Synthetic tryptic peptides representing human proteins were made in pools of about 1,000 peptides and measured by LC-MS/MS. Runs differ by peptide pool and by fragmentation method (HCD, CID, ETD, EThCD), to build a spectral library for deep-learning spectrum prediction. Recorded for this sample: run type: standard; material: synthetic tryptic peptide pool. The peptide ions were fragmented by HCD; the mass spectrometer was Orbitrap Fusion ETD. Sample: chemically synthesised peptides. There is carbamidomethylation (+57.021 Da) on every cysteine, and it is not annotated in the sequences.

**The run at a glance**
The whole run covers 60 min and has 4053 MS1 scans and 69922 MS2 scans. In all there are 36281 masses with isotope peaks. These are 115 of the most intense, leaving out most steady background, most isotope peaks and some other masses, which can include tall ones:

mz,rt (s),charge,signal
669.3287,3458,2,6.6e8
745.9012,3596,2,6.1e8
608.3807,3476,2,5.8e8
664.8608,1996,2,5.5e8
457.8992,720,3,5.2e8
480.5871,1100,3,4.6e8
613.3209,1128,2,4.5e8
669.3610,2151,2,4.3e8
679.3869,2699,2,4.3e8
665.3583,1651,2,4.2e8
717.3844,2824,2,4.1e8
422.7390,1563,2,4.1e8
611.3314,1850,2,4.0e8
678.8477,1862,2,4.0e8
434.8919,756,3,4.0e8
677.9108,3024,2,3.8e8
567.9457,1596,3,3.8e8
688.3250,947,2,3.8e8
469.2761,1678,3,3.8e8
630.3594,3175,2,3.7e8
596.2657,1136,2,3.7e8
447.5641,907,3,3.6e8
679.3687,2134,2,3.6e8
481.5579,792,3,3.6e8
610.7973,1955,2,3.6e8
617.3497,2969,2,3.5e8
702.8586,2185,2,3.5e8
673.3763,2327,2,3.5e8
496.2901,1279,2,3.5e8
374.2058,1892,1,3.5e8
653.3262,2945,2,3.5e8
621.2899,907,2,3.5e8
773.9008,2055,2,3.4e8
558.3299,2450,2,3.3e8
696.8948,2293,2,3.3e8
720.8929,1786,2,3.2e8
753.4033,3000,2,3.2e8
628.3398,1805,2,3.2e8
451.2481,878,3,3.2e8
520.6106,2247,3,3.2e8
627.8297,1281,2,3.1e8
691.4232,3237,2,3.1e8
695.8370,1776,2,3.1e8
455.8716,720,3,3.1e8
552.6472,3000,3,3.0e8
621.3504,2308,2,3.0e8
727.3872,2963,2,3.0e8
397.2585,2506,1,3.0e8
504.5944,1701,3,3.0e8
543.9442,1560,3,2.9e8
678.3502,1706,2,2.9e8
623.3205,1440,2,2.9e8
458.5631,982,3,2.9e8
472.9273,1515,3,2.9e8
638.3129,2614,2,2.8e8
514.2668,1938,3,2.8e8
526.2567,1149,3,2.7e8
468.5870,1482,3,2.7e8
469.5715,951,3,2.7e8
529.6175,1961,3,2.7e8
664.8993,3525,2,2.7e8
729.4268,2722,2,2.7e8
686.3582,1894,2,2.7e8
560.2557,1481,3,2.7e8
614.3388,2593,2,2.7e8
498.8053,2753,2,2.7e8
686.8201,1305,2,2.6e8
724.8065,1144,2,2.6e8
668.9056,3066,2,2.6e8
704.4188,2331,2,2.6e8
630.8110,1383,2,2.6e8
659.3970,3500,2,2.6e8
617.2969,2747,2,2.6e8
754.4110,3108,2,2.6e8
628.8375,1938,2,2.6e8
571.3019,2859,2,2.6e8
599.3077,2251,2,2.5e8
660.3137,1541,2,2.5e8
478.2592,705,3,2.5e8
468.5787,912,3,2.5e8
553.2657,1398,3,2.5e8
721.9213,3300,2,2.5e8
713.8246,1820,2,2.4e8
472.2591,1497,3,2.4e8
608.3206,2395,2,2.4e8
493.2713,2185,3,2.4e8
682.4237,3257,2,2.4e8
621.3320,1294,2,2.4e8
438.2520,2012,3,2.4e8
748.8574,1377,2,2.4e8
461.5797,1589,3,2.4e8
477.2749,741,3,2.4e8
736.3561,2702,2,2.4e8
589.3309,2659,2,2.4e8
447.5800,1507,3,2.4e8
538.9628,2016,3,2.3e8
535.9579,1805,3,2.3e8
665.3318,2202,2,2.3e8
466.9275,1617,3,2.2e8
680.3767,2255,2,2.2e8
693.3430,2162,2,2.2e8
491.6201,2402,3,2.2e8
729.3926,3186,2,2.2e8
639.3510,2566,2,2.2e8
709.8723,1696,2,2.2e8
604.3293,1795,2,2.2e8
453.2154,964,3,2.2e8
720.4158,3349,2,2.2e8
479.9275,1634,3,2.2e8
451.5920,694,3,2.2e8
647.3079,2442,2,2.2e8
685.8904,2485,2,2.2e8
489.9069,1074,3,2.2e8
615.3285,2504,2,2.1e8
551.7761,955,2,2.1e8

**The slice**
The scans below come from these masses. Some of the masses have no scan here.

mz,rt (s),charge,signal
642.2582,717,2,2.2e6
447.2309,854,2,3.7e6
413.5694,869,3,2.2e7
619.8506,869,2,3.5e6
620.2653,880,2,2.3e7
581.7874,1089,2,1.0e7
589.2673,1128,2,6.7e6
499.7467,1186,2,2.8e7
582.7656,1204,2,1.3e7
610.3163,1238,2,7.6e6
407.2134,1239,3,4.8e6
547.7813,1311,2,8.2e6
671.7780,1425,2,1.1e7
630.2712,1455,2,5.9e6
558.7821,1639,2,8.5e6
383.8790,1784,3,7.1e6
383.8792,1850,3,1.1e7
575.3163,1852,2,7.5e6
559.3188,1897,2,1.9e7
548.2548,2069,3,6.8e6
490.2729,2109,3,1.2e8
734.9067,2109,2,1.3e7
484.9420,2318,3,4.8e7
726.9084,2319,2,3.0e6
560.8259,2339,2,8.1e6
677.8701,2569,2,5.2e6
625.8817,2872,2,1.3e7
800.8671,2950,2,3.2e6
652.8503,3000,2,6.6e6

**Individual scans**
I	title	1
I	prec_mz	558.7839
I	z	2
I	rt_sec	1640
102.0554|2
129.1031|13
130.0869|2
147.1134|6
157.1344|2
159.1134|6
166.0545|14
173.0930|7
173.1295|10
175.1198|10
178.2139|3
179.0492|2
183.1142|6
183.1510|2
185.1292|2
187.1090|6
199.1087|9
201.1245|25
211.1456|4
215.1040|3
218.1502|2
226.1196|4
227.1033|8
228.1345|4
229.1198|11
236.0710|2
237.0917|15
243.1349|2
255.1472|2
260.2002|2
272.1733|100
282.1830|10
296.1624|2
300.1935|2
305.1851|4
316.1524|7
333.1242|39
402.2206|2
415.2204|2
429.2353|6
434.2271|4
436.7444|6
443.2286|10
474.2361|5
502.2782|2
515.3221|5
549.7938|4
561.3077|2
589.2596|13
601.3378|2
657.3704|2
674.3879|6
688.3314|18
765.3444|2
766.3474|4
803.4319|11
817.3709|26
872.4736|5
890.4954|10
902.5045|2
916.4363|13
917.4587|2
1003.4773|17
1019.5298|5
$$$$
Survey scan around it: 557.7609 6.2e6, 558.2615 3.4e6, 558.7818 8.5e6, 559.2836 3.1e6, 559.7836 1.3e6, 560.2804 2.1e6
Peaks accounted for:
ion	m/z
y1	175.12
y2	272.17
y4	474.24
y5	589.26
y6	688.33
y7	817.37
y8	916.44
y9	1003.48
b2	201.12
b3	300.19
b4	429.24
y2-NH3	255.15
b2-H2O	183.11
b3-H2O	282.18
a2	173.13
internal SV-CO	159.11
internal SV	187.11
internal VD	215.10
internal VE	229.12
internal SVE	316.15
internal SVEV	415.22
Imm-E	102.06
First choice: ISVEVDSDPR (prob. 99%)

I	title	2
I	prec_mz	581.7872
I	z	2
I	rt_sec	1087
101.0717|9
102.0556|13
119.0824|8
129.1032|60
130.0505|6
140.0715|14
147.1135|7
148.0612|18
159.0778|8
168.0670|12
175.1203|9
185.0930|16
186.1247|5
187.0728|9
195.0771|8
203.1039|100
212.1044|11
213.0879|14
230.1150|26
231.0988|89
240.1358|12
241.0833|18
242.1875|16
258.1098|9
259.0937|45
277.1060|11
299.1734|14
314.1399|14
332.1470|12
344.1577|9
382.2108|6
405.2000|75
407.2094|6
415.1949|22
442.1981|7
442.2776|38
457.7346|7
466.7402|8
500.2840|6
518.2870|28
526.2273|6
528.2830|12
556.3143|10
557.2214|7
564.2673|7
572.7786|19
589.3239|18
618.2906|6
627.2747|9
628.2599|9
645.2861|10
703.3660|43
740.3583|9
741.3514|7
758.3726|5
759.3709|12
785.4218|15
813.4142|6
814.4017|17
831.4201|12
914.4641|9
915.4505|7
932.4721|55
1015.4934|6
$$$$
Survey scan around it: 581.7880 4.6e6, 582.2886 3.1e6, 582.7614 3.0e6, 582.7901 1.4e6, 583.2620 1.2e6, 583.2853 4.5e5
Peaks accounted for:
ion	m/z
y1	148.06
y2	277.11
y3	405.20
y4	518.29
y5	589.32
y6	703.37
y7	831.42
y8	932.47
y8^2+	466.74
b2	231.10
b3	332.15
b6	645.29
b7	758.37
y1-H2O	130.05
y2-H2O	259.09
y7-H2O	813.41
y7-NH3	814.40
y7-H2O^2+	407.21
y8-H2O	914.46
y8-NH3	915.45
y8-H2O^2+	457.73
b2-H2O	213.09
b3-H2O	314.14
b4-H2O	442.20
b5-NH3	557.22
b6-H2O	627.27
b6-NH3	628.26
b7-H2O	740.36
b7-NH3	741.35
a2	203.10
precursor-H2O^2+	572.78
internal TQ-H2O	212.10
internal TQ	230.12
internal LK	242.19
internal NAL	299.17
internal TQN	344.16
internal TQNA	415.19
Imm-Q	101.07
Imm-E	102.06
First choice: TETQNALKEE (prob. 99%)

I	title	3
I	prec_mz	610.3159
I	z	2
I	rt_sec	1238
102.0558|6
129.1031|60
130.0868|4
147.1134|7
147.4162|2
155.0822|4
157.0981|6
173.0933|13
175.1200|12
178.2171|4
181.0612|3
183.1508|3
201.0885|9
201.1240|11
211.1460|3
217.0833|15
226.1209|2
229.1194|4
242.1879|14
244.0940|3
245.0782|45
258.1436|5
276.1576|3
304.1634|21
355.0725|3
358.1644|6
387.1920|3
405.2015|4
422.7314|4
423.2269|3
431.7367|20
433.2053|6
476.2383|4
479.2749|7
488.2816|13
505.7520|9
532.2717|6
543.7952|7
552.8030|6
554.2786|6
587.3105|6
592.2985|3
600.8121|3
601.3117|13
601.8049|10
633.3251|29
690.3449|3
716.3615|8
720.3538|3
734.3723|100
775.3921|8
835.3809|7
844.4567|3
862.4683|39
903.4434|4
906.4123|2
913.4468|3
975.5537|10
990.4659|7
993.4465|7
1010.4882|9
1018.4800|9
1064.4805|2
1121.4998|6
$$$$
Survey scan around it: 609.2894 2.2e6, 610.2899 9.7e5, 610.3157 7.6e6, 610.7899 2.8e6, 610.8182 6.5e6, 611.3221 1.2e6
Peaks accounted for:
ion	m/z
y1	175.12
y2	304.16
y3	433.21
y4	532.27
y5	633.33
y6	734.37
y7	862.47
y7^2+	431.74
y8	975.55
y8^2+	488.28
y9^2+	552.80
b2	245.08
b3	358.16
b5	587.31
y6-H2O	716.36
y7-H2O	844.46
y7-H2O^2+	422.73
y7-NH3^2+	423.23
y8-H2O^2+	479.27
y9-H2O^2+	543.80
a2	217.08
precursor-H2O^2+	601.31
precursor-NH3^2+	601.80
internal TV	201.12
internal VE	229.12
internal LK	242.19
Imm-E	102.06
First choice: DELKTTVEER (prob. 99%)

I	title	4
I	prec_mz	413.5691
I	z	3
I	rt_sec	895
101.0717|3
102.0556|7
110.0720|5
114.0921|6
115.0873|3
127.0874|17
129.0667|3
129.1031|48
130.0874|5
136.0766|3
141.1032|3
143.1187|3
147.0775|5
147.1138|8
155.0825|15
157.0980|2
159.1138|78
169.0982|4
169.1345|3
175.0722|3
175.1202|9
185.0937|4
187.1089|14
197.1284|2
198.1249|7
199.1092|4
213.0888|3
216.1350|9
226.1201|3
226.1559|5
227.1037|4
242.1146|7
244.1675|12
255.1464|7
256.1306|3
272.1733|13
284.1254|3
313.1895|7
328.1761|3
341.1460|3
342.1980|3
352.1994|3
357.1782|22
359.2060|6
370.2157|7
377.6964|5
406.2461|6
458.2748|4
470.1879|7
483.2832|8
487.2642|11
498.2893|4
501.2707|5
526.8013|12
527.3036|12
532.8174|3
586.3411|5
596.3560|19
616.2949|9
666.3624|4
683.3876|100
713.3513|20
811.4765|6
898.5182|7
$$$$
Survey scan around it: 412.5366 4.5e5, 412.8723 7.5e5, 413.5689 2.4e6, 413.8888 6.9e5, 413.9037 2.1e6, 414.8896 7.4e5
Peaks accounted for:
ion	m/z
y1	175.12
y2	272.17
y4	487.26
y5	586.34
y6	683.39
y6^2+	342.20
y7	811.48
y7^2+	406.25
y8	898.52
y9^2+	498.29
y10^2+	526.80
b2	187.11
y2-NH3	255.15
y6-NH3	666.36
b2-H2O	169.10
b3-H2O	226.12
a2	159.11
a3	216.14
internal GP-CO	127.09
internal VG-CO	129.10
internal GP	155.08
internal VG	157.10
internal PV-CO	169.13
internal PS	185.09
internal PV	197.13
internal KP	226.16
internal GPS	242.11
internal PSK	313.19
internal GPSK	370.22
Imm-Q	101.07
y10^2+ isotope	527.30
First choice: SVGPSKPVSQPR (prob. 99%)

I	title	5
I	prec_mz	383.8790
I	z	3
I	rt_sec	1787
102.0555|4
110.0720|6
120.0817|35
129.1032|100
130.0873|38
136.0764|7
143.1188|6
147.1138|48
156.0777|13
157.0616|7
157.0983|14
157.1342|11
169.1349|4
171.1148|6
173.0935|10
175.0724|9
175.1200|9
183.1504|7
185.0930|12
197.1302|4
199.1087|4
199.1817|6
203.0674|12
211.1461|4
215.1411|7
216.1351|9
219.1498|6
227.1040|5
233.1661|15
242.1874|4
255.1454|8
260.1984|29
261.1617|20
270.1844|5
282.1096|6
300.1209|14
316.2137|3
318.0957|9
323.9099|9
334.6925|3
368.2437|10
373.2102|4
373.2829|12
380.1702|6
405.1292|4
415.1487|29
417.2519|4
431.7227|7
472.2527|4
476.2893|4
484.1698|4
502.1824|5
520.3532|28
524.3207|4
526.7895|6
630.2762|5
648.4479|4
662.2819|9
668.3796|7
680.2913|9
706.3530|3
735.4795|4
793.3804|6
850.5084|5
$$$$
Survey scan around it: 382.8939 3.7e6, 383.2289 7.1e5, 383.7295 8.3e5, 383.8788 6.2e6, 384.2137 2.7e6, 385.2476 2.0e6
Peaks accounted for:
ion	m/z
y1	147.11
y2	260.20
y3	373.28
y4	520.35
y5	648.45
y6	735.48
y6^2+	368.24
y7	850.51
b2	185.09
b3	300.12
b4	415.15
b5	502.18
b6	630.28
y1-H2O	129.10
y1-NH3	130.09
y2-H2O	242.19
y5-NH3^2+	316.21
b3-H2O	282.11
b5-H2O	484.17
b7-H2O^2+	380.17
a2	157.10
internal DS-CO	175.07
internal DS	203.07
internal SK	216.14
internal FL-CO	233.17
internal FL	261.16
internal DDS	318.10
internal SKFL	476.29
Imm-F	120.08
First choice: SPDDSKFLLK (prob. 95%)

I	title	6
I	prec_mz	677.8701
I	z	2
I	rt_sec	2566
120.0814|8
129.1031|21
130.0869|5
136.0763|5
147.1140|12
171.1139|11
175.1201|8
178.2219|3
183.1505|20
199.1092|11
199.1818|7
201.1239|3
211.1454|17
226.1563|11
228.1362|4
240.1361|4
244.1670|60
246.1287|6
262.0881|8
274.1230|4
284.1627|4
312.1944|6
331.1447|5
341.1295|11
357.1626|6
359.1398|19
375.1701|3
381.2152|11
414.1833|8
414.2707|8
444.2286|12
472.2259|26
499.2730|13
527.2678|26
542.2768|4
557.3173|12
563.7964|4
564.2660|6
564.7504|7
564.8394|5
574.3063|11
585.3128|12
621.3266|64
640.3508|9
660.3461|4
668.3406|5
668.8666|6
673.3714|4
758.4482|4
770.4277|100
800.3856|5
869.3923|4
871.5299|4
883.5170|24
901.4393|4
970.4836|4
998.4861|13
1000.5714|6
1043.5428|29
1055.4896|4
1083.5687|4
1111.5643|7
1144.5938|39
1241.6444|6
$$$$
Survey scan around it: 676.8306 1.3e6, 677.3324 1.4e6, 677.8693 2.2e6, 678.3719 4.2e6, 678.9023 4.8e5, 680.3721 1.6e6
Peaks accounted for:
ion	m/z
y1	147.11
y2	244.17
y4	414.27
y5	574.31
y6	673.37
y7	770.43
y8	883.52
y9	1043.54
y10	1144.59
y11	1241.64
y11^2+	621.33
b2	211.15
b3	312.19
b4	472.23
b5	585.31
b9	998.49
b10	1111.56
y1-H2O	129.10
y1-NH3	130.09
y2-H2O	226.16
y10-H2O^2+	563.80
a2	183.15
a4	444.23
a5	557.32
a9	970.48
a10	1083.57
precursor-H2O^2+	668.87
internal GL	171.11
internal PT	199.11
internal CL-CO	246.13
internal TC	262.09
internal CL	274.12
internal CGL	331.14
internal PTC-H2O	341.13
internal PVC	357.16
internal PTC	359.14
internal TCL	375.17
internal PVCG	414.18
internal PVCGL	527.27
internal PTCLPV	668.34
First choice: LPTCLPVCGLPK (prob. 99%)

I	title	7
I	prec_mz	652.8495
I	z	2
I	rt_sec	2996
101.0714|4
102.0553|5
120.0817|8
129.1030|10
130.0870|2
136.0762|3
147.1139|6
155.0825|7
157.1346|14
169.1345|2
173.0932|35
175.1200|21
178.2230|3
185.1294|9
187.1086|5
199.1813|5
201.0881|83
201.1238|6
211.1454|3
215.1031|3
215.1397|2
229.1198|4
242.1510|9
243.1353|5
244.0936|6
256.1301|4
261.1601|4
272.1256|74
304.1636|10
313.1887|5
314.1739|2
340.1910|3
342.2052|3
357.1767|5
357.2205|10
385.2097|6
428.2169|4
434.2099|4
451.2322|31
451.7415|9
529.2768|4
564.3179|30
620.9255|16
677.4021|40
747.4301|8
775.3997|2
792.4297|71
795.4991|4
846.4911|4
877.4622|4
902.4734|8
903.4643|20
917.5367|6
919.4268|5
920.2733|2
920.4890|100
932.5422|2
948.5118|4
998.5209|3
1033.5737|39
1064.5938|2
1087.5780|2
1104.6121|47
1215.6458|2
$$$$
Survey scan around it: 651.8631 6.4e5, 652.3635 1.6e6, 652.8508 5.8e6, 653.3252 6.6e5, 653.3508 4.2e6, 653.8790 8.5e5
Peaks accounted for:
ion	m/z
y1	175.12
y2	304.16
y3	451.23
y4	564.32
y5	677.40
y6	792.43
y7	920.49
y8	1033.57
y9	1104.61
b2	201.09
b3	272.13
b4	385.21
y3-NH3	434.21
y6-NH3	775.40
y7-H2O	902.47
y7-NH3	903.46
y7-H2O^2+	451.74
y9-NH3	1087.58
y10-H2O	1215.65
a2	173.09
a4	357.22
internal AL-CO	157.13
internal AL	185.13
internal DL-CO	201.12
internal DL	229.12
internal LQ	242.15
internal QD	244.09
internal LF	261.16
internal ALQ	313.19
internal EAL	314.17
internal DLL	342.21
internal LQD	357.18
internal ALQD	428.22
Imm-Q	101.07
Imm-E	102.06
Imm-F	120.08
First choice: AEALQDLLFER (prob. 99%)

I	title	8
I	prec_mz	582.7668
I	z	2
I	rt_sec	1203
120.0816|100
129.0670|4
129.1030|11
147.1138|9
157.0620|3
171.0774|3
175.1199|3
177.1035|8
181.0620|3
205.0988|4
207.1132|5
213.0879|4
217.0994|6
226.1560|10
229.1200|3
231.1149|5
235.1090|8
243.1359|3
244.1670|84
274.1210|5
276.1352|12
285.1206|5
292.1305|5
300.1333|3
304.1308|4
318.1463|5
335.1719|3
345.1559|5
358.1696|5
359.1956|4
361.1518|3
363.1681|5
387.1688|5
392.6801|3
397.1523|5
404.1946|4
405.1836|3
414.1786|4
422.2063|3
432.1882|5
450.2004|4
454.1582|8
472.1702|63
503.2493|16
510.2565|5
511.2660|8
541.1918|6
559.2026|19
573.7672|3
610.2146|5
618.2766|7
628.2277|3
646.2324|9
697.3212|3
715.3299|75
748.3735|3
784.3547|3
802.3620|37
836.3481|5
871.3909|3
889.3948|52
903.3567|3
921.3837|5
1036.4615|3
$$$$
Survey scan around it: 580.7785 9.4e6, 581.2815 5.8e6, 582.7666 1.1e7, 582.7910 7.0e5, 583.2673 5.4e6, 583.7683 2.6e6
Peaks accounted for:
ion	m/z
y1	147.11
y2	244.17
y3	359.20
y5	503.25
y6	618.28
y7	715.33
y7^2+	358.17
y8	802.36
y9	889.39
y10	1036.46
b2	129.07
b3	276.14
b4	363.17
b5	450.20
y1-H2O	129.10
y2-H2O	226.16
y7-H2O	697.32
y8-H2O	784.35
y8-H2O^2+	392.68
y9-H2O	871.39
b4-H2O	345.16
b5-H2O	432.19
b10-H2O	903.36
a4	335.17
a5	422.21
internal GF-CO	177.10
internal GF	205.10
internal FS-CO	207.11
internal PD	213.09
internal FS-H2O	217.10
internal FS	235.11
internal GFS-H2O	274.12
internal GFS	292.13
internal PDGSD	472.17
Imm-F	120.08
First choice: AGFSSPDGSDPK (prob. 99%)

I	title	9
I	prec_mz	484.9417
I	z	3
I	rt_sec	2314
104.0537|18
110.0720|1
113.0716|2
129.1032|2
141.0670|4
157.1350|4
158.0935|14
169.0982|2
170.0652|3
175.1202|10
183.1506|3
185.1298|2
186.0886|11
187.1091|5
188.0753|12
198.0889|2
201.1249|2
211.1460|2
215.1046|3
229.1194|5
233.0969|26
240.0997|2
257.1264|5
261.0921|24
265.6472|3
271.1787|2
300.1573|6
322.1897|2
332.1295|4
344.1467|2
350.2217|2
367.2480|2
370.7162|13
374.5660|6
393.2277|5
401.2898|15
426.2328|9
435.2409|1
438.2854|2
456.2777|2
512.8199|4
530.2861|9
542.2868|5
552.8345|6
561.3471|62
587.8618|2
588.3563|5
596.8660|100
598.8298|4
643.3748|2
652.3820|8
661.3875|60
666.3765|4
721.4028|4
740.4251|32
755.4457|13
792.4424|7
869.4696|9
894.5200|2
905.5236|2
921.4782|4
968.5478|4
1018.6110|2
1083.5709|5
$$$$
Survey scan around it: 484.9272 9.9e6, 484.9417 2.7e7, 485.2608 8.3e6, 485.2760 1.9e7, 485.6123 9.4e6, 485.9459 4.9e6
Peaks accounted for:
ion	m/z
y1	175.12
y3	401.29
y7	755.45
y8^2+	456.28
y9^2+	512.82
y10^2+	561.35
y10^3+	374.57
y11^2+	596.87
y12^2+	661.39
b2	261.09
b3	332.13
y1-NH3	158.09
y2-NH3	271.18
y8-NH3	894.52
y10-NH3^2+	552.83
y11-H2O^2+	587.86
y11-NH3^2+	588.36
y12-H2O^2+	652.38
a2	233.10
internal AP	169.10
internal PL-CO	183.15
internal DI-CO	201.12
internal PL	211.15
internal DI	229.12
internal ADI	300.16
internal PLR	367.25
internal APLR	438.29
Imm-M	104.05
First choice: MEAPLRPAADILR (prob. 99%)
Probably mixed in: NAALDVEPIHAFR [z=3] - b2 186.09, b3 257.13, y2 322.19, y3 393.23, y4 530.29, y5 643.37, y6 740.43, y7 869.47, y8 968.55, y9 1083.57

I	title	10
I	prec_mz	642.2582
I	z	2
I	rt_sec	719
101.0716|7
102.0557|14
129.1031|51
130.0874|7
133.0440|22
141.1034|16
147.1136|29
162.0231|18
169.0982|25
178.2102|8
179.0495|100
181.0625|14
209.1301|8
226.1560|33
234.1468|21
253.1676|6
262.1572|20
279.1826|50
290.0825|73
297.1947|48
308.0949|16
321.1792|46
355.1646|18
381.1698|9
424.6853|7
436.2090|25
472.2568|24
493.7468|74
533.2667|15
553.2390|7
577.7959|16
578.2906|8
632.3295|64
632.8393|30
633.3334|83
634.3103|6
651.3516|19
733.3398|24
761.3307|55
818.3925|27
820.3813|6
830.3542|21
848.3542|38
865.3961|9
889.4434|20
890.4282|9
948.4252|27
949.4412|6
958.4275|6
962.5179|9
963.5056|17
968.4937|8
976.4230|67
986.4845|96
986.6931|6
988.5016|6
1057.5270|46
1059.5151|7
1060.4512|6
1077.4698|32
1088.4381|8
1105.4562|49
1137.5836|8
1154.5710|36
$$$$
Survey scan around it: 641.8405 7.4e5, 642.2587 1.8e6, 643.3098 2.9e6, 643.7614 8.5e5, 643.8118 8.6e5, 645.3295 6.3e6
Peaks accounted for:
ion	m/z
y1	179.05
y2	308.09
b4	472.26
b6	761.33
b6^2+	381.17
b7	848.35
b7^2+	424.69
b8	976.42
b9	1105.46
b9^2+	553.24
y2-H2O	290.08
b2-NH3	253.17
b7-H2O	830.35
b8-H2O	958.43
b9-NH3	1088.44
a6	733.34
a8	948.43
a9	1077.47
Imm-Q	101.07
Imm-E	102.06
Imm-C(cam)	133.04
a8 isotope	949.44
First choice: LRSDCESQEC (prob. 99%)

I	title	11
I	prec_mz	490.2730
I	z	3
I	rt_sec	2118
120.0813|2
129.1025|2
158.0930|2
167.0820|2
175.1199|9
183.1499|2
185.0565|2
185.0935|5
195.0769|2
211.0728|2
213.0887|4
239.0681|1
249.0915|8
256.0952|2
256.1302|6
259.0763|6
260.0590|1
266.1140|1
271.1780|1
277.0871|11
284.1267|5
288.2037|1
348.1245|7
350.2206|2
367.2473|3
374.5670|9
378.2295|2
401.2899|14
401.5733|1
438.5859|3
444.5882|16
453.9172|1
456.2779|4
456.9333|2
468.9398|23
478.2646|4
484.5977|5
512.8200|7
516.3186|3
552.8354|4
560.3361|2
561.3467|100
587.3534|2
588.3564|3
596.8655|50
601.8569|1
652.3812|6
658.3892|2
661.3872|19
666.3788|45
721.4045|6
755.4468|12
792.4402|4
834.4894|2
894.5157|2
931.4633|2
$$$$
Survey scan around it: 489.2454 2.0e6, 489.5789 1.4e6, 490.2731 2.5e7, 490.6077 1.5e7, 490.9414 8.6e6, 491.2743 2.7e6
Relative to scan 9, this peptide measures about 15.99 Da heavier. Recurring here: that scan's y3, y7, y8^2+, y9^2+, y10^2+, y10^3+, y11^2+ and y12^2+. Moved by the same mass: that scan's b2 to 277.09, b3 to 348.12.
Peaks accounted for:
ion	m/z
y1	175.12
y2	288.20
y3	401.29
y4	516.32
y5	587.35
y6	658.39
y7	755.45
y7^2+	378.23
y8^2+	456.28
y9^2+	512.82
y10^2+	561.35
y10^3+	374.57
y11^2+	596.87
y12^2+	661.39
b2	277.09
b3	348.12
y1-NH3	158.09
y2-NH3	271.18
y8-NH3	894.52
y10-NH3^2+	552.84
y11-NH3^2+	588.36
y12-H2O^2+	652.38
b2-CH4SO	213.09
b2-H2O	259.08
b3-CH4SO	284.13
a2	249.09
precursor-CH4SO^3+	468.94
precursor-NH3^3+	484.60
internal PLR	367.25
First choice: M(+15.99)EAPLRPAADILR (prob. 99%)

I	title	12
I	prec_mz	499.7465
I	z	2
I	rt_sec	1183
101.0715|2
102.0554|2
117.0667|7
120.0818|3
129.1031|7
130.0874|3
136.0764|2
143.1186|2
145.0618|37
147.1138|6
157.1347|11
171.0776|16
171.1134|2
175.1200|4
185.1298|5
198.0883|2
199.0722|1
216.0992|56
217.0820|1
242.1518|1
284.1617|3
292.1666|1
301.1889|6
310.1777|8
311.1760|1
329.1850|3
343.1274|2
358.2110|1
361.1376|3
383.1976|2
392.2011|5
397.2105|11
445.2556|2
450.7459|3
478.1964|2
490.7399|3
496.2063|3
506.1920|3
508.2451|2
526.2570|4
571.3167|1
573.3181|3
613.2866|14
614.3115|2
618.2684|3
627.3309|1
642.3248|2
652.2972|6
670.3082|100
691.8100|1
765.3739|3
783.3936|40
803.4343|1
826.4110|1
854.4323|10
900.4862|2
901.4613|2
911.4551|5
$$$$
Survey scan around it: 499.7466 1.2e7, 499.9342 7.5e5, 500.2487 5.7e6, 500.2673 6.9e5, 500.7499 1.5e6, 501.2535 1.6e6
Peaks accounted for:
ion	m/z
y1	147.11
y2	310.18
y3	397.21
y4	526.26
y5	613.29
y6	670.31
y7	783.39
y7^2+	392.20
y8	854.43
y9	911.46
b2	145.06
b3	216.10
b4	329.19
y1-H2O	129.10
y1-NH3	130.09
y2-H2O	292.17
y4-H2O	508.25
y6-H2O	652.30
y7-H2O^2+	383.20
b3-H2O	198.09
b4-H2O	311.18
a2	117.07
a4	301.19
precursor-H2O^2+	490.74
internal LG-CO	143.12
internal AL-CO	157.13
internal LG	171.11
internal AL	185.13
internal SE-H2O	199.07
internal SE	217.08
internal GAL	242.15
internal GSES	361.14
Imm-E	102.06
Imm-Y	136.08
First choice: SGALGSESYK (prob. 99%)

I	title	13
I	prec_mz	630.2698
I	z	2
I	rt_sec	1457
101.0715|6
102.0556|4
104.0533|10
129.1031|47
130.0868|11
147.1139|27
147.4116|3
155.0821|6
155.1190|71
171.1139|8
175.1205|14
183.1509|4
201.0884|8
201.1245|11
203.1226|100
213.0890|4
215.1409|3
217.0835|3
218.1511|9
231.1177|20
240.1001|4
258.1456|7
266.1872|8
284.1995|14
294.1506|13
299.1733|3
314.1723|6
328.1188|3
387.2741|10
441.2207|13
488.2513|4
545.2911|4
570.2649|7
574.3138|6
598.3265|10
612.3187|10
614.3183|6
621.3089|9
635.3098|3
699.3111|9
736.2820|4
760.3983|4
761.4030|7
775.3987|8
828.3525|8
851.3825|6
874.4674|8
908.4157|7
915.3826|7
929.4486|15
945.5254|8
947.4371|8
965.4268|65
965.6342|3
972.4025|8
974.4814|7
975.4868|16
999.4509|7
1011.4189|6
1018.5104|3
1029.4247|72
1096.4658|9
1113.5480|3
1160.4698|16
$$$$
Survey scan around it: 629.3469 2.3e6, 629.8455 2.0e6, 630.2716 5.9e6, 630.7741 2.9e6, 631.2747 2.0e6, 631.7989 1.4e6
Peaks accounted for:
ion	m/z
y1	147.11
y2	294.15
y3	441.22
y4	570.26
y5	699.31
y6	828.35
y7	915.38
y8	972.40
y9	1029.42
y10	1160.47
b2	231.12
y1-H2O	129.10
y1-NH3	130.09
y5-CH4SO	635.31
y7-CH4SO	851.38
y8-CH4SO	908.42
y9-CH4SO	965.43
y9-H2O	1011.42
y10-CH4SO	1096.47
a2	203.12
Imm-E	102.06
Imm-M	104.05
First choice: VMGGSEEEFM(+15.99)K (prob. 99%)

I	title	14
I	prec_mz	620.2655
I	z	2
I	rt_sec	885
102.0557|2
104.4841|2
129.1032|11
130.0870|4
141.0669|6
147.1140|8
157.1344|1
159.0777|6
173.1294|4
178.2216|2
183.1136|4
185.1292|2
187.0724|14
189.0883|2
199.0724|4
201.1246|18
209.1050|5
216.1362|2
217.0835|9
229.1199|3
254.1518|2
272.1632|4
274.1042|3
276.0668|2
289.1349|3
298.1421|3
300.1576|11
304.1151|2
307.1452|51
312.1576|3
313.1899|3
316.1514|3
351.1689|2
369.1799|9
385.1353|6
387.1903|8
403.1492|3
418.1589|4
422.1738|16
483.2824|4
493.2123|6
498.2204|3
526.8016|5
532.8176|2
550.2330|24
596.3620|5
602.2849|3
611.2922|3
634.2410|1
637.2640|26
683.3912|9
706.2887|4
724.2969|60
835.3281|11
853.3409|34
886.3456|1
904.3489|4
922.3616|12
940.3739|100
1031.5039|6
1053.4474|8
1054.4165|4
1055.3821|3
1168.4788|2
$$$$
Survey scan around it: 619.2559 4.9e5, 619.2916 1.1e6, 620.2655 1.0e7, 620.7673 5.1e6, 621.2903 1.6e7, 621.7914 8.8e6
Peaks accounted for:
ion	m/z
y1	147.11
y2	307.15
y3	422.17
y4	493.21
y5	550.23
y6	637.26
y7	724.30
y8	853.34
y9	940.37
y11	1168.48
b2	187.07
b3	300.16
b4	387.19
y1-H2O	129.10
y1-NH3	130.09
y2-H2O	289.13
y7-H2O	706.29
y8-H2O	835.33
y9-H2O	922.36
b4-H2O	369.18
b5-H2O	498.22
a2	159.08
a3	272.16
internal IS-CO	173.13
internal IS-H2O	183.11
internal SE-CO	189.09
internal SE-H2O	199.07
internal IS	201.12
internal SE	217.08
internal DI	229.12
internal DC	276.07
internal DIS-H2O	298.14
internal SES	304.12
internal DIS	316.15
Imm-E	102.06
First choice: ADISESSGADCK (prob. 99%)

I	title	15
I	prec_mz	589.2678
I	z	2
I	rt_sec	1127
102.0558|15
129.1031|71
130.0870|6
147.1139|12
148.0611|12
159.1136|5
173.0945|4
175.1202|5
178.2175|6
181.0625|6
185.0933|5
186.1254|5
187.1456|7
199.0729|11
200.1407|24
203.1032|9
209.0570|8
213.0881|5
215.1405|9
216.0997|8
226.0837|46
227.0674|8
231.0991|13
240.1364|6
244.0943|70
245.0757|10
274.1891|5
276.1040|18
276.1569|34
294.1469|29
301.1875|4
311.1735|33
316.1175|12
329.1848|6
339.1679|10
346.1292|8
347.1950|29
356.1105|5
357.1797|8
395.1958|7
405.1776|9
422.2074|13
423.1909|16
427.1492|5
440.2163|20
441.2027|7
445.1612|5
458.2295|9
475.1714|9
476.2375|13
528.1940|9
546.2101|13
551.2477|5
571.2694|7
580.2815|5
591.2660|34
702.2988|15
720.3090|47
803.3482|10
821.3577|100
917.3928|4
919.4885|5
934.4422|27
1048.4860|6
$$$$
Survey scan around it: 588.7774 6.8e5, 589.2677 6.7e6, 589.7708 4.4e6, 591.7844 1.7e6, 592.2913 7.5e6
Peaks accounted for:
ion	m/z
y1	148.06
y2	276.16
y3	347.20
y4	476.24
y5	591.27
y6	720.31
y7	821.36
y8	934.44
y9	1048.49
b2	244.09
b3	357.18
b4	458.23
b6	702.30
y7-H2O	803.35
b2-H2O	226.08
b2-NH3	227.07
b3-H2O	339.17
b4-H2O	440.22
b4-NH3	441.20
a1	102.06
a2	216.10
a3	329.18
internal IT-CO	187.15
internal AK	200.14
internal TE-CO	203.10
internal TE-H2O	213.09
internal IT	215.14
internal TE	231.10
internal ED	245.08
internal DEA	316.12
internal TED	346.13
internal EDEA	445.16
internal TEDE	475.17
First choice: ENITEDEAKE (prob. 99%)

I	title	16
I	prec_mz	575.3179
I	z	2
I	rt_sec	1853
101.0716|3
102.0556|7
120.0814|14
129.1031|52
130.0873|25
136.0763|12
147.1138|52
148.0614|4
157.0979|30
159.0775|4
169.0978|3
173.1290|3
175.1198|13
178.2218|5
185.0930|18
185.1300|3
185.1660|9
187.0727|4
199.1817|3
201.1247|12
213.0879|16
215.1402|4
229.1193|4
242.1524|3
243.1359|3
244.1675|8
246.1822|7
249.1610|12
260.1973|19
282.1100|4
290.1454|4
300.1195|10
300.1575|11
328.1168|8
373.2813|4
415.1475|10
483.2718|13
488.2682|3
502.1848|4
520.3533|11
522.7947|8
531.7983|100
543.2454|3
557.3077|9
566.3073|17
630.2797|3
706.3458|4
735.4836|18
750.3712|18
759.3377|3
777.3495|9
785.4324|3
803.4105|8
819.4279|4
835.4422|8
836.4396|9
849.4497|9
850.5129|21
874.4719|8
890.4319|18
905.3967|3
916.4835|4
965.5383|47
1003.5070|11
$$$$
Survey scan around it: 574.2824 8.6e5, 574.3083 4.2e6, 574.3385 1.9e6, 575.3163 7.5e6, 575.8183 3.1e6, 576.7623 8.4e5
Same neutral mass as scan 5, in a different charge state. Recurring here: that scan's b5, b6, y1, y2, y3, y4, y6 and y7.
Peaks accounted for:
ion	m/z
y1	147.11
y2	260.20
y3	373.28
y4	520.35
y6	735.48
y7	850.51
y8	965.54
y8^2+	483.27
y9^2+	531.80
b2	185.09
b3	300.12
b4	415.15
b5	502.18
b6	630.28
b7	777.35
b8	890.43
b9	1003.51
y1-H2O	129.10
y1-NH3	130.09
y9-H2O^2+	522.79
b3-H2O	282.11
b7-H2O	759.34
a2	157.10
precursor-H2O^2+	566.31
internal PD	213.09
internal PDD	328.12
internal PDDSK	543.25
Imm-F	120.08
First choice: SPDDSKFLLK (prob. 99%)

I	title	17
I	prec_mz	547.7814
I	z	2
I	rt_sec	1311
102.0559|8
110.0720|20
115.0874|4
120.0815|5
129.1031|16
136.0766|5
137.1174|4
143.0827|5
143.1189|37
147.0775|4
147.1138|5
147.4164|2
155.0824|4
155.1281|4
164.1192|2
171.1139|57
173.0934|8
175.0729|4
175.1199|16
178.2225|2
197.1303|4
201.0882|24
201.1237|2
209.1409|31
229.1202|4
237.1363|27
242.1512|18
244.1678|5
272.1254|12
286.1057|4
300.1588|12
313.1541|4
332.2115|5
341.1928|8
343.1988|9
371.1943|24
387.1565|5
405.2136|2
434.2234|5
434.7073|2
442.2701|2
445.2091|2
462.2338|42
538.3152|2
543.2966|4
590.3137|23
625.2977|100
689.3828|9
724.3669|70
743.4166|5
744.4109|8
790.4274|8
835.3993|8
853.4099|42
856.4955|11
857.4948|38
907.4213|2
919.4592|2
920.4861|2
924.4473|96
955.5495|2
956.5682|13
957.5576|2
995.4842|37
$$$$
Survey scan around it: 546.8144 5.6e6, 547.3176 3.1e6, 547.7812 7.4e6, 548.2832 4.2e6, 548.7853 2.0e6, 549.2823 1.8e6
Peaks accounted for:
ion	m/z
y1	175.12
y3	405.21
y4	462.23
y5	625.30
y5^2+	313.15
y6	724.37
y7	853.41
y8	924.45
y9	995.48
b2	171.11
b3	242.15
b4	371.19
y4-NH3	445.21
y7-H2O	835.40
y8-NH3	907.42
a2	143.12
a4	343.20
internal AA-CO	115.09
internal AA	143.08
internal AE-CO	173.09
internal AE	201.09
internal EV-CO	201.12
internal EV	229.12
internal AAE	272.13
internal AEV	300.16
Imm-E	102.06
Imm-Y	136.08
First choice: VAAEVYGTER (prob. 99%)

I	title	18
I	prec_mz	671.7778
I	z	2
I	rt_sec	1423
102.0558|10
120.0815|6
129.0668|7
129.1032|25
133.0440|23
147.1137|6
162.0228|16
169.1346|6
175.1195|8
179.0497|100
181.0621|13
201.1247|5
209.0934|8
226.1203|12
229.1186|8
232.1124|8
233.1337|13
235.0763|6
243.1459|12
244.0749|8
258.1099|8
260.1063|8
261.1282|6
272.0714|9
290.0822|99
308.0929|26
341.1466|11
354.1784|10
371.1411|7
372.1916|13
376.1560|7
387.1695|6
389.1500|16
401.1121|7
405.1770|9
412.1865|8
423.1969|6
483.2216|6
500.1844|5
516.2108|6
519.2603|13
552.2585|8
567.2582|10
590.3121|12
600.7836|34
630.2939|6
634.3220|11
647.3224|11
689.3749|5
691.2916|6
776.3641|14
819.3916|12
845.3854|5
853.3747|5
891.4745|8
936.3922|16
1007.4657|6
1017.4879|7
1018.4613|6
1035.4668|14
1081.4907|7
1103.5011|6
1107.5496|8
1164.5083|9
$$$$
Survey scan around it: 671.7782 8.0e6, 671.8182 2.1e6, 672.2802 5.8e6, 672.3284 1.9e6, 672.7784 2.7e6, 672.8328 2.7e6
Peaks accounted for:
ion	m/z
y1	179.05
y2	308.09
b2	243.15
b3	372.19
b4	519.26
b5	647.32
b6	776.36
b7	936.39
b8	1035.47
b9	1164.51
y2-H2O	290.08
y3-H2O	389.15
b2-NH3	226.12
b3-H2O	354.18
b5-NH3	630.29
a8	1007.47
internal VE-CO	201.12
internal VE	229.12
internal CV-CO	232.11
internal QE	258.11
internal CV	260.11
internal EFQ-H2O	387.17
internal EFQ	405.18
Imm-E	102.06
Imm-F	120.08
Imm-C(cam)	133.04
First choice: NKEFQECVEC (prob. 99%)

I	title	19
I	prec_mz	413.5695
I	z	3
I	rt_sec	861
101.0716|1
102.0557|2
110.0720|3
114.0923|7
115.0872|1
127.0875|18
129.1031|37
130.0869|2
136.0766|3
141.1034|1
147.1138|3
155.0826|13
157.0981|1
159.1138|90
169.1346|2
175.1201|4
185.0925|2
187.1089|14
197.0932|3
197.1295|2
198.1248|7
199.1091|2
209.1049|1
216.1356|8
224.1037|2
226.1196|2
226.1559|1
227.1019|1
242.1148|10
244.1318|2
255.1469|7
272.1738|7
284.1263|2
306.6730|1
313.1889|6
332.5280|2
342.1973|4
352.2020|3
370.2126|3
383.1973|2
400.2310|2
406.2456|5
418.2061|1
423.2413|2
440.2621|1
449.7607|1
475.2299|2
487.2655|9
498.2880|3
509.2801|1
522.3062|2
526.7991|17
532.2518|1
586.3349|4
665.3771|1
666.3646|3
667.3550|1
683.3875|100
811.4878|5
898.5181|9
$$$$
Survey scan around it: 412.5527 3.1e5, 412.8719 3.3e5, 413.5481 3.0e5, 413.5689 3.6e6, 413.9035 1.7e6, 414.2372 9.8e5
Same precursor as scan 4. The peaks in common include scan 4's y5, y6, y6^2+, y7, y7^2+, y8, y9^2+ and y10^2+.
Peaks accounted for:
ion	m/z
y1	175.12
y2	272.17
y3	400.23
y4	487.27
y5	586.33
y6	683.39
y6^2+	342.20
y7	811.49
y7^2+	406.25
y8	898.52
y8^2+	449.76
y9^2+	498.29
y9^3+	332.53
y10^2+	526.80
b2	187.11
b3	244.13
y2-NH3	255.15
y6-H2O	665.38
y6-NH3	666.36
b3-H2O	226.12
a2	159.11
a3	216.14
internal GP-CO	127.09
internal VG-CO	129.10
internal GP	155.08
internal VG	157.10
internal PV-CO	169.13
internal PS	185.09
internal PV	197.13
internal GPS-H2O	224.10
internal KP	226.16
internal GPS	242.11
internal PSK	313.19
internal GPSK	370.21
internal PVSQP	509.28
Imm-Q	101.07
First choice: SVGPSKPVSQPR (prob. 99%)

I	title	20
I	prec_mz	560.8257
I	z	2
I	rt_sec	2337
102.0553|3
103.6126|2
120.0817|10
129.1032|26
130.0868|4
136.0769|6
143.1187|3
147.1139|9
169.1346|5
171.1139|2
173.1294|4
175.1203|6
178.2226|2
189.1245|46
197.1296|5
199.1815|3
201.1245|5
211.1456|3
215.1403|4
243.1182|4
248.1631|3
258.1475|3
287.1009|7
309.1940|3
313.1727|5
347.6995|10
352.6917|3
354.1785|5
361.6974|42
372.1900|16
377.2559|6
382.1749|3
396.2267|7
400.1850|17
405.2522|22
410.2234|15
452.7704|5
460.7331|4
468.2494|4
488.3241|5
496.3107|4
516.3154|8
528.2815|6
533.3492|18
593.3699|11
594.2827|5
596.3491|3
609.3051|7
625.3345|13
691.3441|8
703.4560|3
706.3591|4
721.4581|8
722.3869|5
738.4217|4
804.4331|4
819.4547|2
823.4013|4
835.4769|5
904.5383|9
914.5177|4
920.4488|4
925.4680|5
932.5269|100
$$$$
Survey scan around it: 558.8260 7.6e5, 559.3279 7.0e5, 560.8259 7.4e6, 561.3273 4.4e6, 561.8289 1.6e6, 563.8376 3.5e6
Peaks accounted for:
ion	m/z
y2	189.12
y5	496.31
y6	593.37
y7	721.46
b4	287.10
b5	400.19
b6	528.28
b7	625.33
b7^2+	313.17
b8	722.39
b8^2+	361.70
b9^2+	410.22
b10	932.53
y2-H2O	171.11
b5-H2O	382.17
b8-H2O^2+	352.69
b10-H2O	914.52
a5	372.19
a10	904.54
internal PI	211.15
internal PPPI	405.25
First choice: GGDGIKPPPIIG (prob. 99%)

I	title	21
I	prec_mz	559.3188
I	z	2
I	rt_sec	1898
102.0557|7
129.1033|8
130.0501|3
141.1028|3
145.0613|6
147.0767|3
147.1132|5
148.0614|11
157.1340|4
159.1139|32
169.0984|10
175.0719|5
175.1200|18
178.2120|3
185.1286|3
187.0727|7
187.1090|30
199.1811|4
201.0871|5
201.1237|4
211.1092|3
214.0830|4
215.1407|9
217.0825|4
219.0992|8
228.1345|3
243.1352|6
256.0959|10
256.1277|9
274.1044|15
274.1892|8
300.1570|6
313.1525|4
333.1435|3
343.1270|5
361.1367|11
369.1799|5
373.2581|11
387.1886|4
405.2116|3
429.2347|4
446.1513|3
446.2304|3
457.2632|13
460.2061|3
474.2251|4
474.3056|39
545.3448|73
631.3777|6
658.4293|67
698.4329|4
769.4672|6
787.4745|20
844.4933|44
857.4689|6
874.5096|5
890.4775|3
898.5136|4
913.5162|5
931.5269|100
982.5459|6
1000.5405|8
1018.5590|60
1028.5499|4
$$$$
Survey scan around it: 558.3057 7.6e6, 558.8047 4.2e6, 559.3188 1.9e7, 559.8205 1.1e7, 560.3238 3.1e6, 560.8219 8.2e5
Peaks accounted for:
ion	m/z
y1	175.12
y2	274.19
y3	373.26
y4	474.31
y5	545.34
y6	658.43
y7	787.47
y8	844.49
y9	931.53
y10	1018.56
b2	187.11
b5	460.21
y7-H2O	769.47
y9-H2O	913.52
y10-H2O	1000.54
b2-H2O	169.10
b3-H2O	256.13
b4-H2O	313.15
a2	159.11
internal SG	145.06
internal SS-CO	147.08
internal LA-CO	157.13
internal SS	175.07
internal LA	185.13
internal GE	187.07
internal TV	201.12
internal EL-CO	215.14
internal EL	243.14
internal SGE-H2O	256.10
internal SGE	274.10
internal GEL	300.16
internal SSGE	361.14
internal SGEL	387.19
Imm-E	102.06
First choice: VSSGELATVVR (prob. 99%)

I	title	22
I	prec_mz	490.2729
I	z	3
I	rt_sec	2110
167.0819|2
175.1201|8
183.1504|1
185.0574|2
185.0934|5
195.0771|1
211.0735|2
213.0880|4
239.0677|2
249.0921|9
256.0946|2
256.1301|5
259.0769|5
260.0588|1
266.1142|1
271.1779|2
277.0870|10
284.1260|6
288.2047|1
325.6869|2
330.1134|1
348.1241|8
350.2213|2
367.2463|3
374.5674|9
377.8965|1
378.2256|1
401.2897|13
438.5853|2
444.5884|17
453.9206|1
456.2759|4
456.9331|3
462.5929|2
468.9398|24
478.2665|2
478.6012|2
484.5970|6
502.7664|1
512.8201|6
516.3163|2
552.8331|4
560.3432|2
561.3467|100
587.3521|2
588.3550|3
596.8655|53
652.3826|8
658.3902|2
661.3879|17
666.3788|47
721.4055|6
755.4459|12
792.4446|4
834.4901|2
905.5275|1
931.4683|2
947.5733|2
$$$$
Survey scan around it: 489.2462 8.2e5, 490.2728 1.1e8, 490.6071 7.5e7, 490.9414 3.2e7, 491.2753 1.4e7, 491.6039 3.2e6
Same precursor as scan 11 and at about the same time. The peaks in common include scan 11's y7, y7^2+, y8^2+, y9^2+, y10^2+, y10^3+, y11^2+ and y12^2+.
Peaks accounted for:
ion	m/z
y1	175.12
y2	288.20
y3	401.29
y4	516.32
y5	587.35
y6	658.39
y7	755.45
y7^2+	378.23
y8^2+	456.28
y9^2+	512.82
y10^2+	561.35
y10^3+	374.57
y11^2+	596.87
y12^2+	661.39
b2	277.09
b3	348.12
y2-NH3	271.18
y10-NH3^2+	552.83
y11-NH3^2+	588.36
y12-H2O^2+	652.38
b2-CH4SO	213.09
b2-H2O	259.08
b3-CH4SO	284.13
b3-H2O	330.11
a2	249.09
precursor-CH4SO^3+	468.94
precursor-NH3^3+	484.60
internal PLR	367.25
First choice: M(+15.99)EAPLRPAADILR (prob. 99%)

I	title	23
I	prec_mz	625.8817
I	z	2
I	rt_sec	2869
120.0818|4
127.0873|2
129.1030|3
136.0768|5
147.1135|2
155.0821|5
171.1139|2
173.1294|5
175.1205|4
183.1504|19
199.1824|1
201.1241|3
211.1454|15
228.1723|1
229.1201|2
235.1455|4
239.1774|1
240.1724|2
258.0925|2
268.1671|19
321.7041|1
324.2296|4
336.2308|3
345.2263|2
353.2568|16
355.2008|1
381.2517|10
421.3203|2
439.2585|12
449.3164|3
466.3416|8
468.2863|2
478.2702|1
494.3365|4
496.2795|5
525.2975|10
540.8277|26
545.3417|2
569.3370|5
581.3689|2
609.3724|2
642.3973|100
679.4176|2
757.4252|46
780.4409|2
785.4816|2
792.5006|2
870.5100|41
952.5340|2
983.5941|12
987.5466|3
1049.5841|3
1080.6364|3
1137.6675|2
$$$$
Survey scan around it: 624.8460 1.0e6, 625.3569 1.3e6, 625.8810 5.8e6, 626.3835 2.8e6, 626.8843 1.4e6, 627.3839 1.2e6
Peaks accounted for:
ion	m/z
y1	175.12
y3	345.23
y5	545.34
y6	642.40
y6^2+	321.70
y7	757.43
y8	870.51
y9	983.59
b2	155.08
b3	268.17
b4	381.25
b5	494.34
a2	127.09
a3	240.17
a4	353.26
a5	466.34
internal AV	171.11
internal SL-CO	173.13
internal PL-CO	183.15
internal SL	201.12
internal PL	211.15
internal LD	229.12
internal PLL	324.23
internal LLDP	439.26
internal PSLAV	468.29
First choice: GPLLLDPSLAVR (prob. 99%)

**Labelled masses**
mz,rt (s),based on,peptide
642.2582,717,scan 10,LRSDCESQEC
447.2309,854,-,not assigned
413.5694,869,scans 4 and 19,SVGPSKPVSQPR
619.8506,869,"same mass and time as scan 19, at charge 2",SVGPSKPVSQPR
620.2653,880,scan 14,ADISESSGADCK
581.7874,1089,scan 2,TETQNALKEE
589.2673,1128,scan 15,ENITEDEAKE
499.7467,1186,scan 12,SGALGSESYK
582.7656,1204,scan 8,AGFSSPDGSDPK
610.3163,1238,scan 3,DELKTTVEER
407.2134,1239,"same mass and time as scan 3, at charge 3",DELKTTVEER
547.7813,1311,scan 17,VAAEVYGTER
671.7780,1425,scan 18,NKEFQECVEC
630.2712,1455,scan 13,VMGGSEEEFM(+15.99)K
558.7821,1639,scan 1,ISVEVDSDPR
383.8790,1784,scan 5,SPDDSKFLLK
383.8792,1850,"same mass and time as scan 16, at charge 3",SPDDSKFLLK
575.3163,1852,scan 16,SPDDSKFLLK
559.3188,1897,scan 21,VSSGELATVVR
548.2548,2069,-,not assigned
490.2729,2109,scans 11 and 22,M(+15.99)EAPLRPAADILR
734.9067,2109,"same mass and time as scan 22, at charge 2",M(+15.99)EAPLRPAADILR
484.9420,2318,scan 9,MEAPLRPAADILR
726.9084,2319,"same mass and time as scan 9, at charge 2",MEAPLRPAADILR
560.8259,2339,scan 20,GGDGIKPPPIIG
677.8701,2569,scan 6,LPTCLPVCGLPK
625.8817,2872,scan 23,GPLLLDPSLAVR
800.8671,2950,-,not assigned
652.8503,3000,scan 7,AEALQDLLFER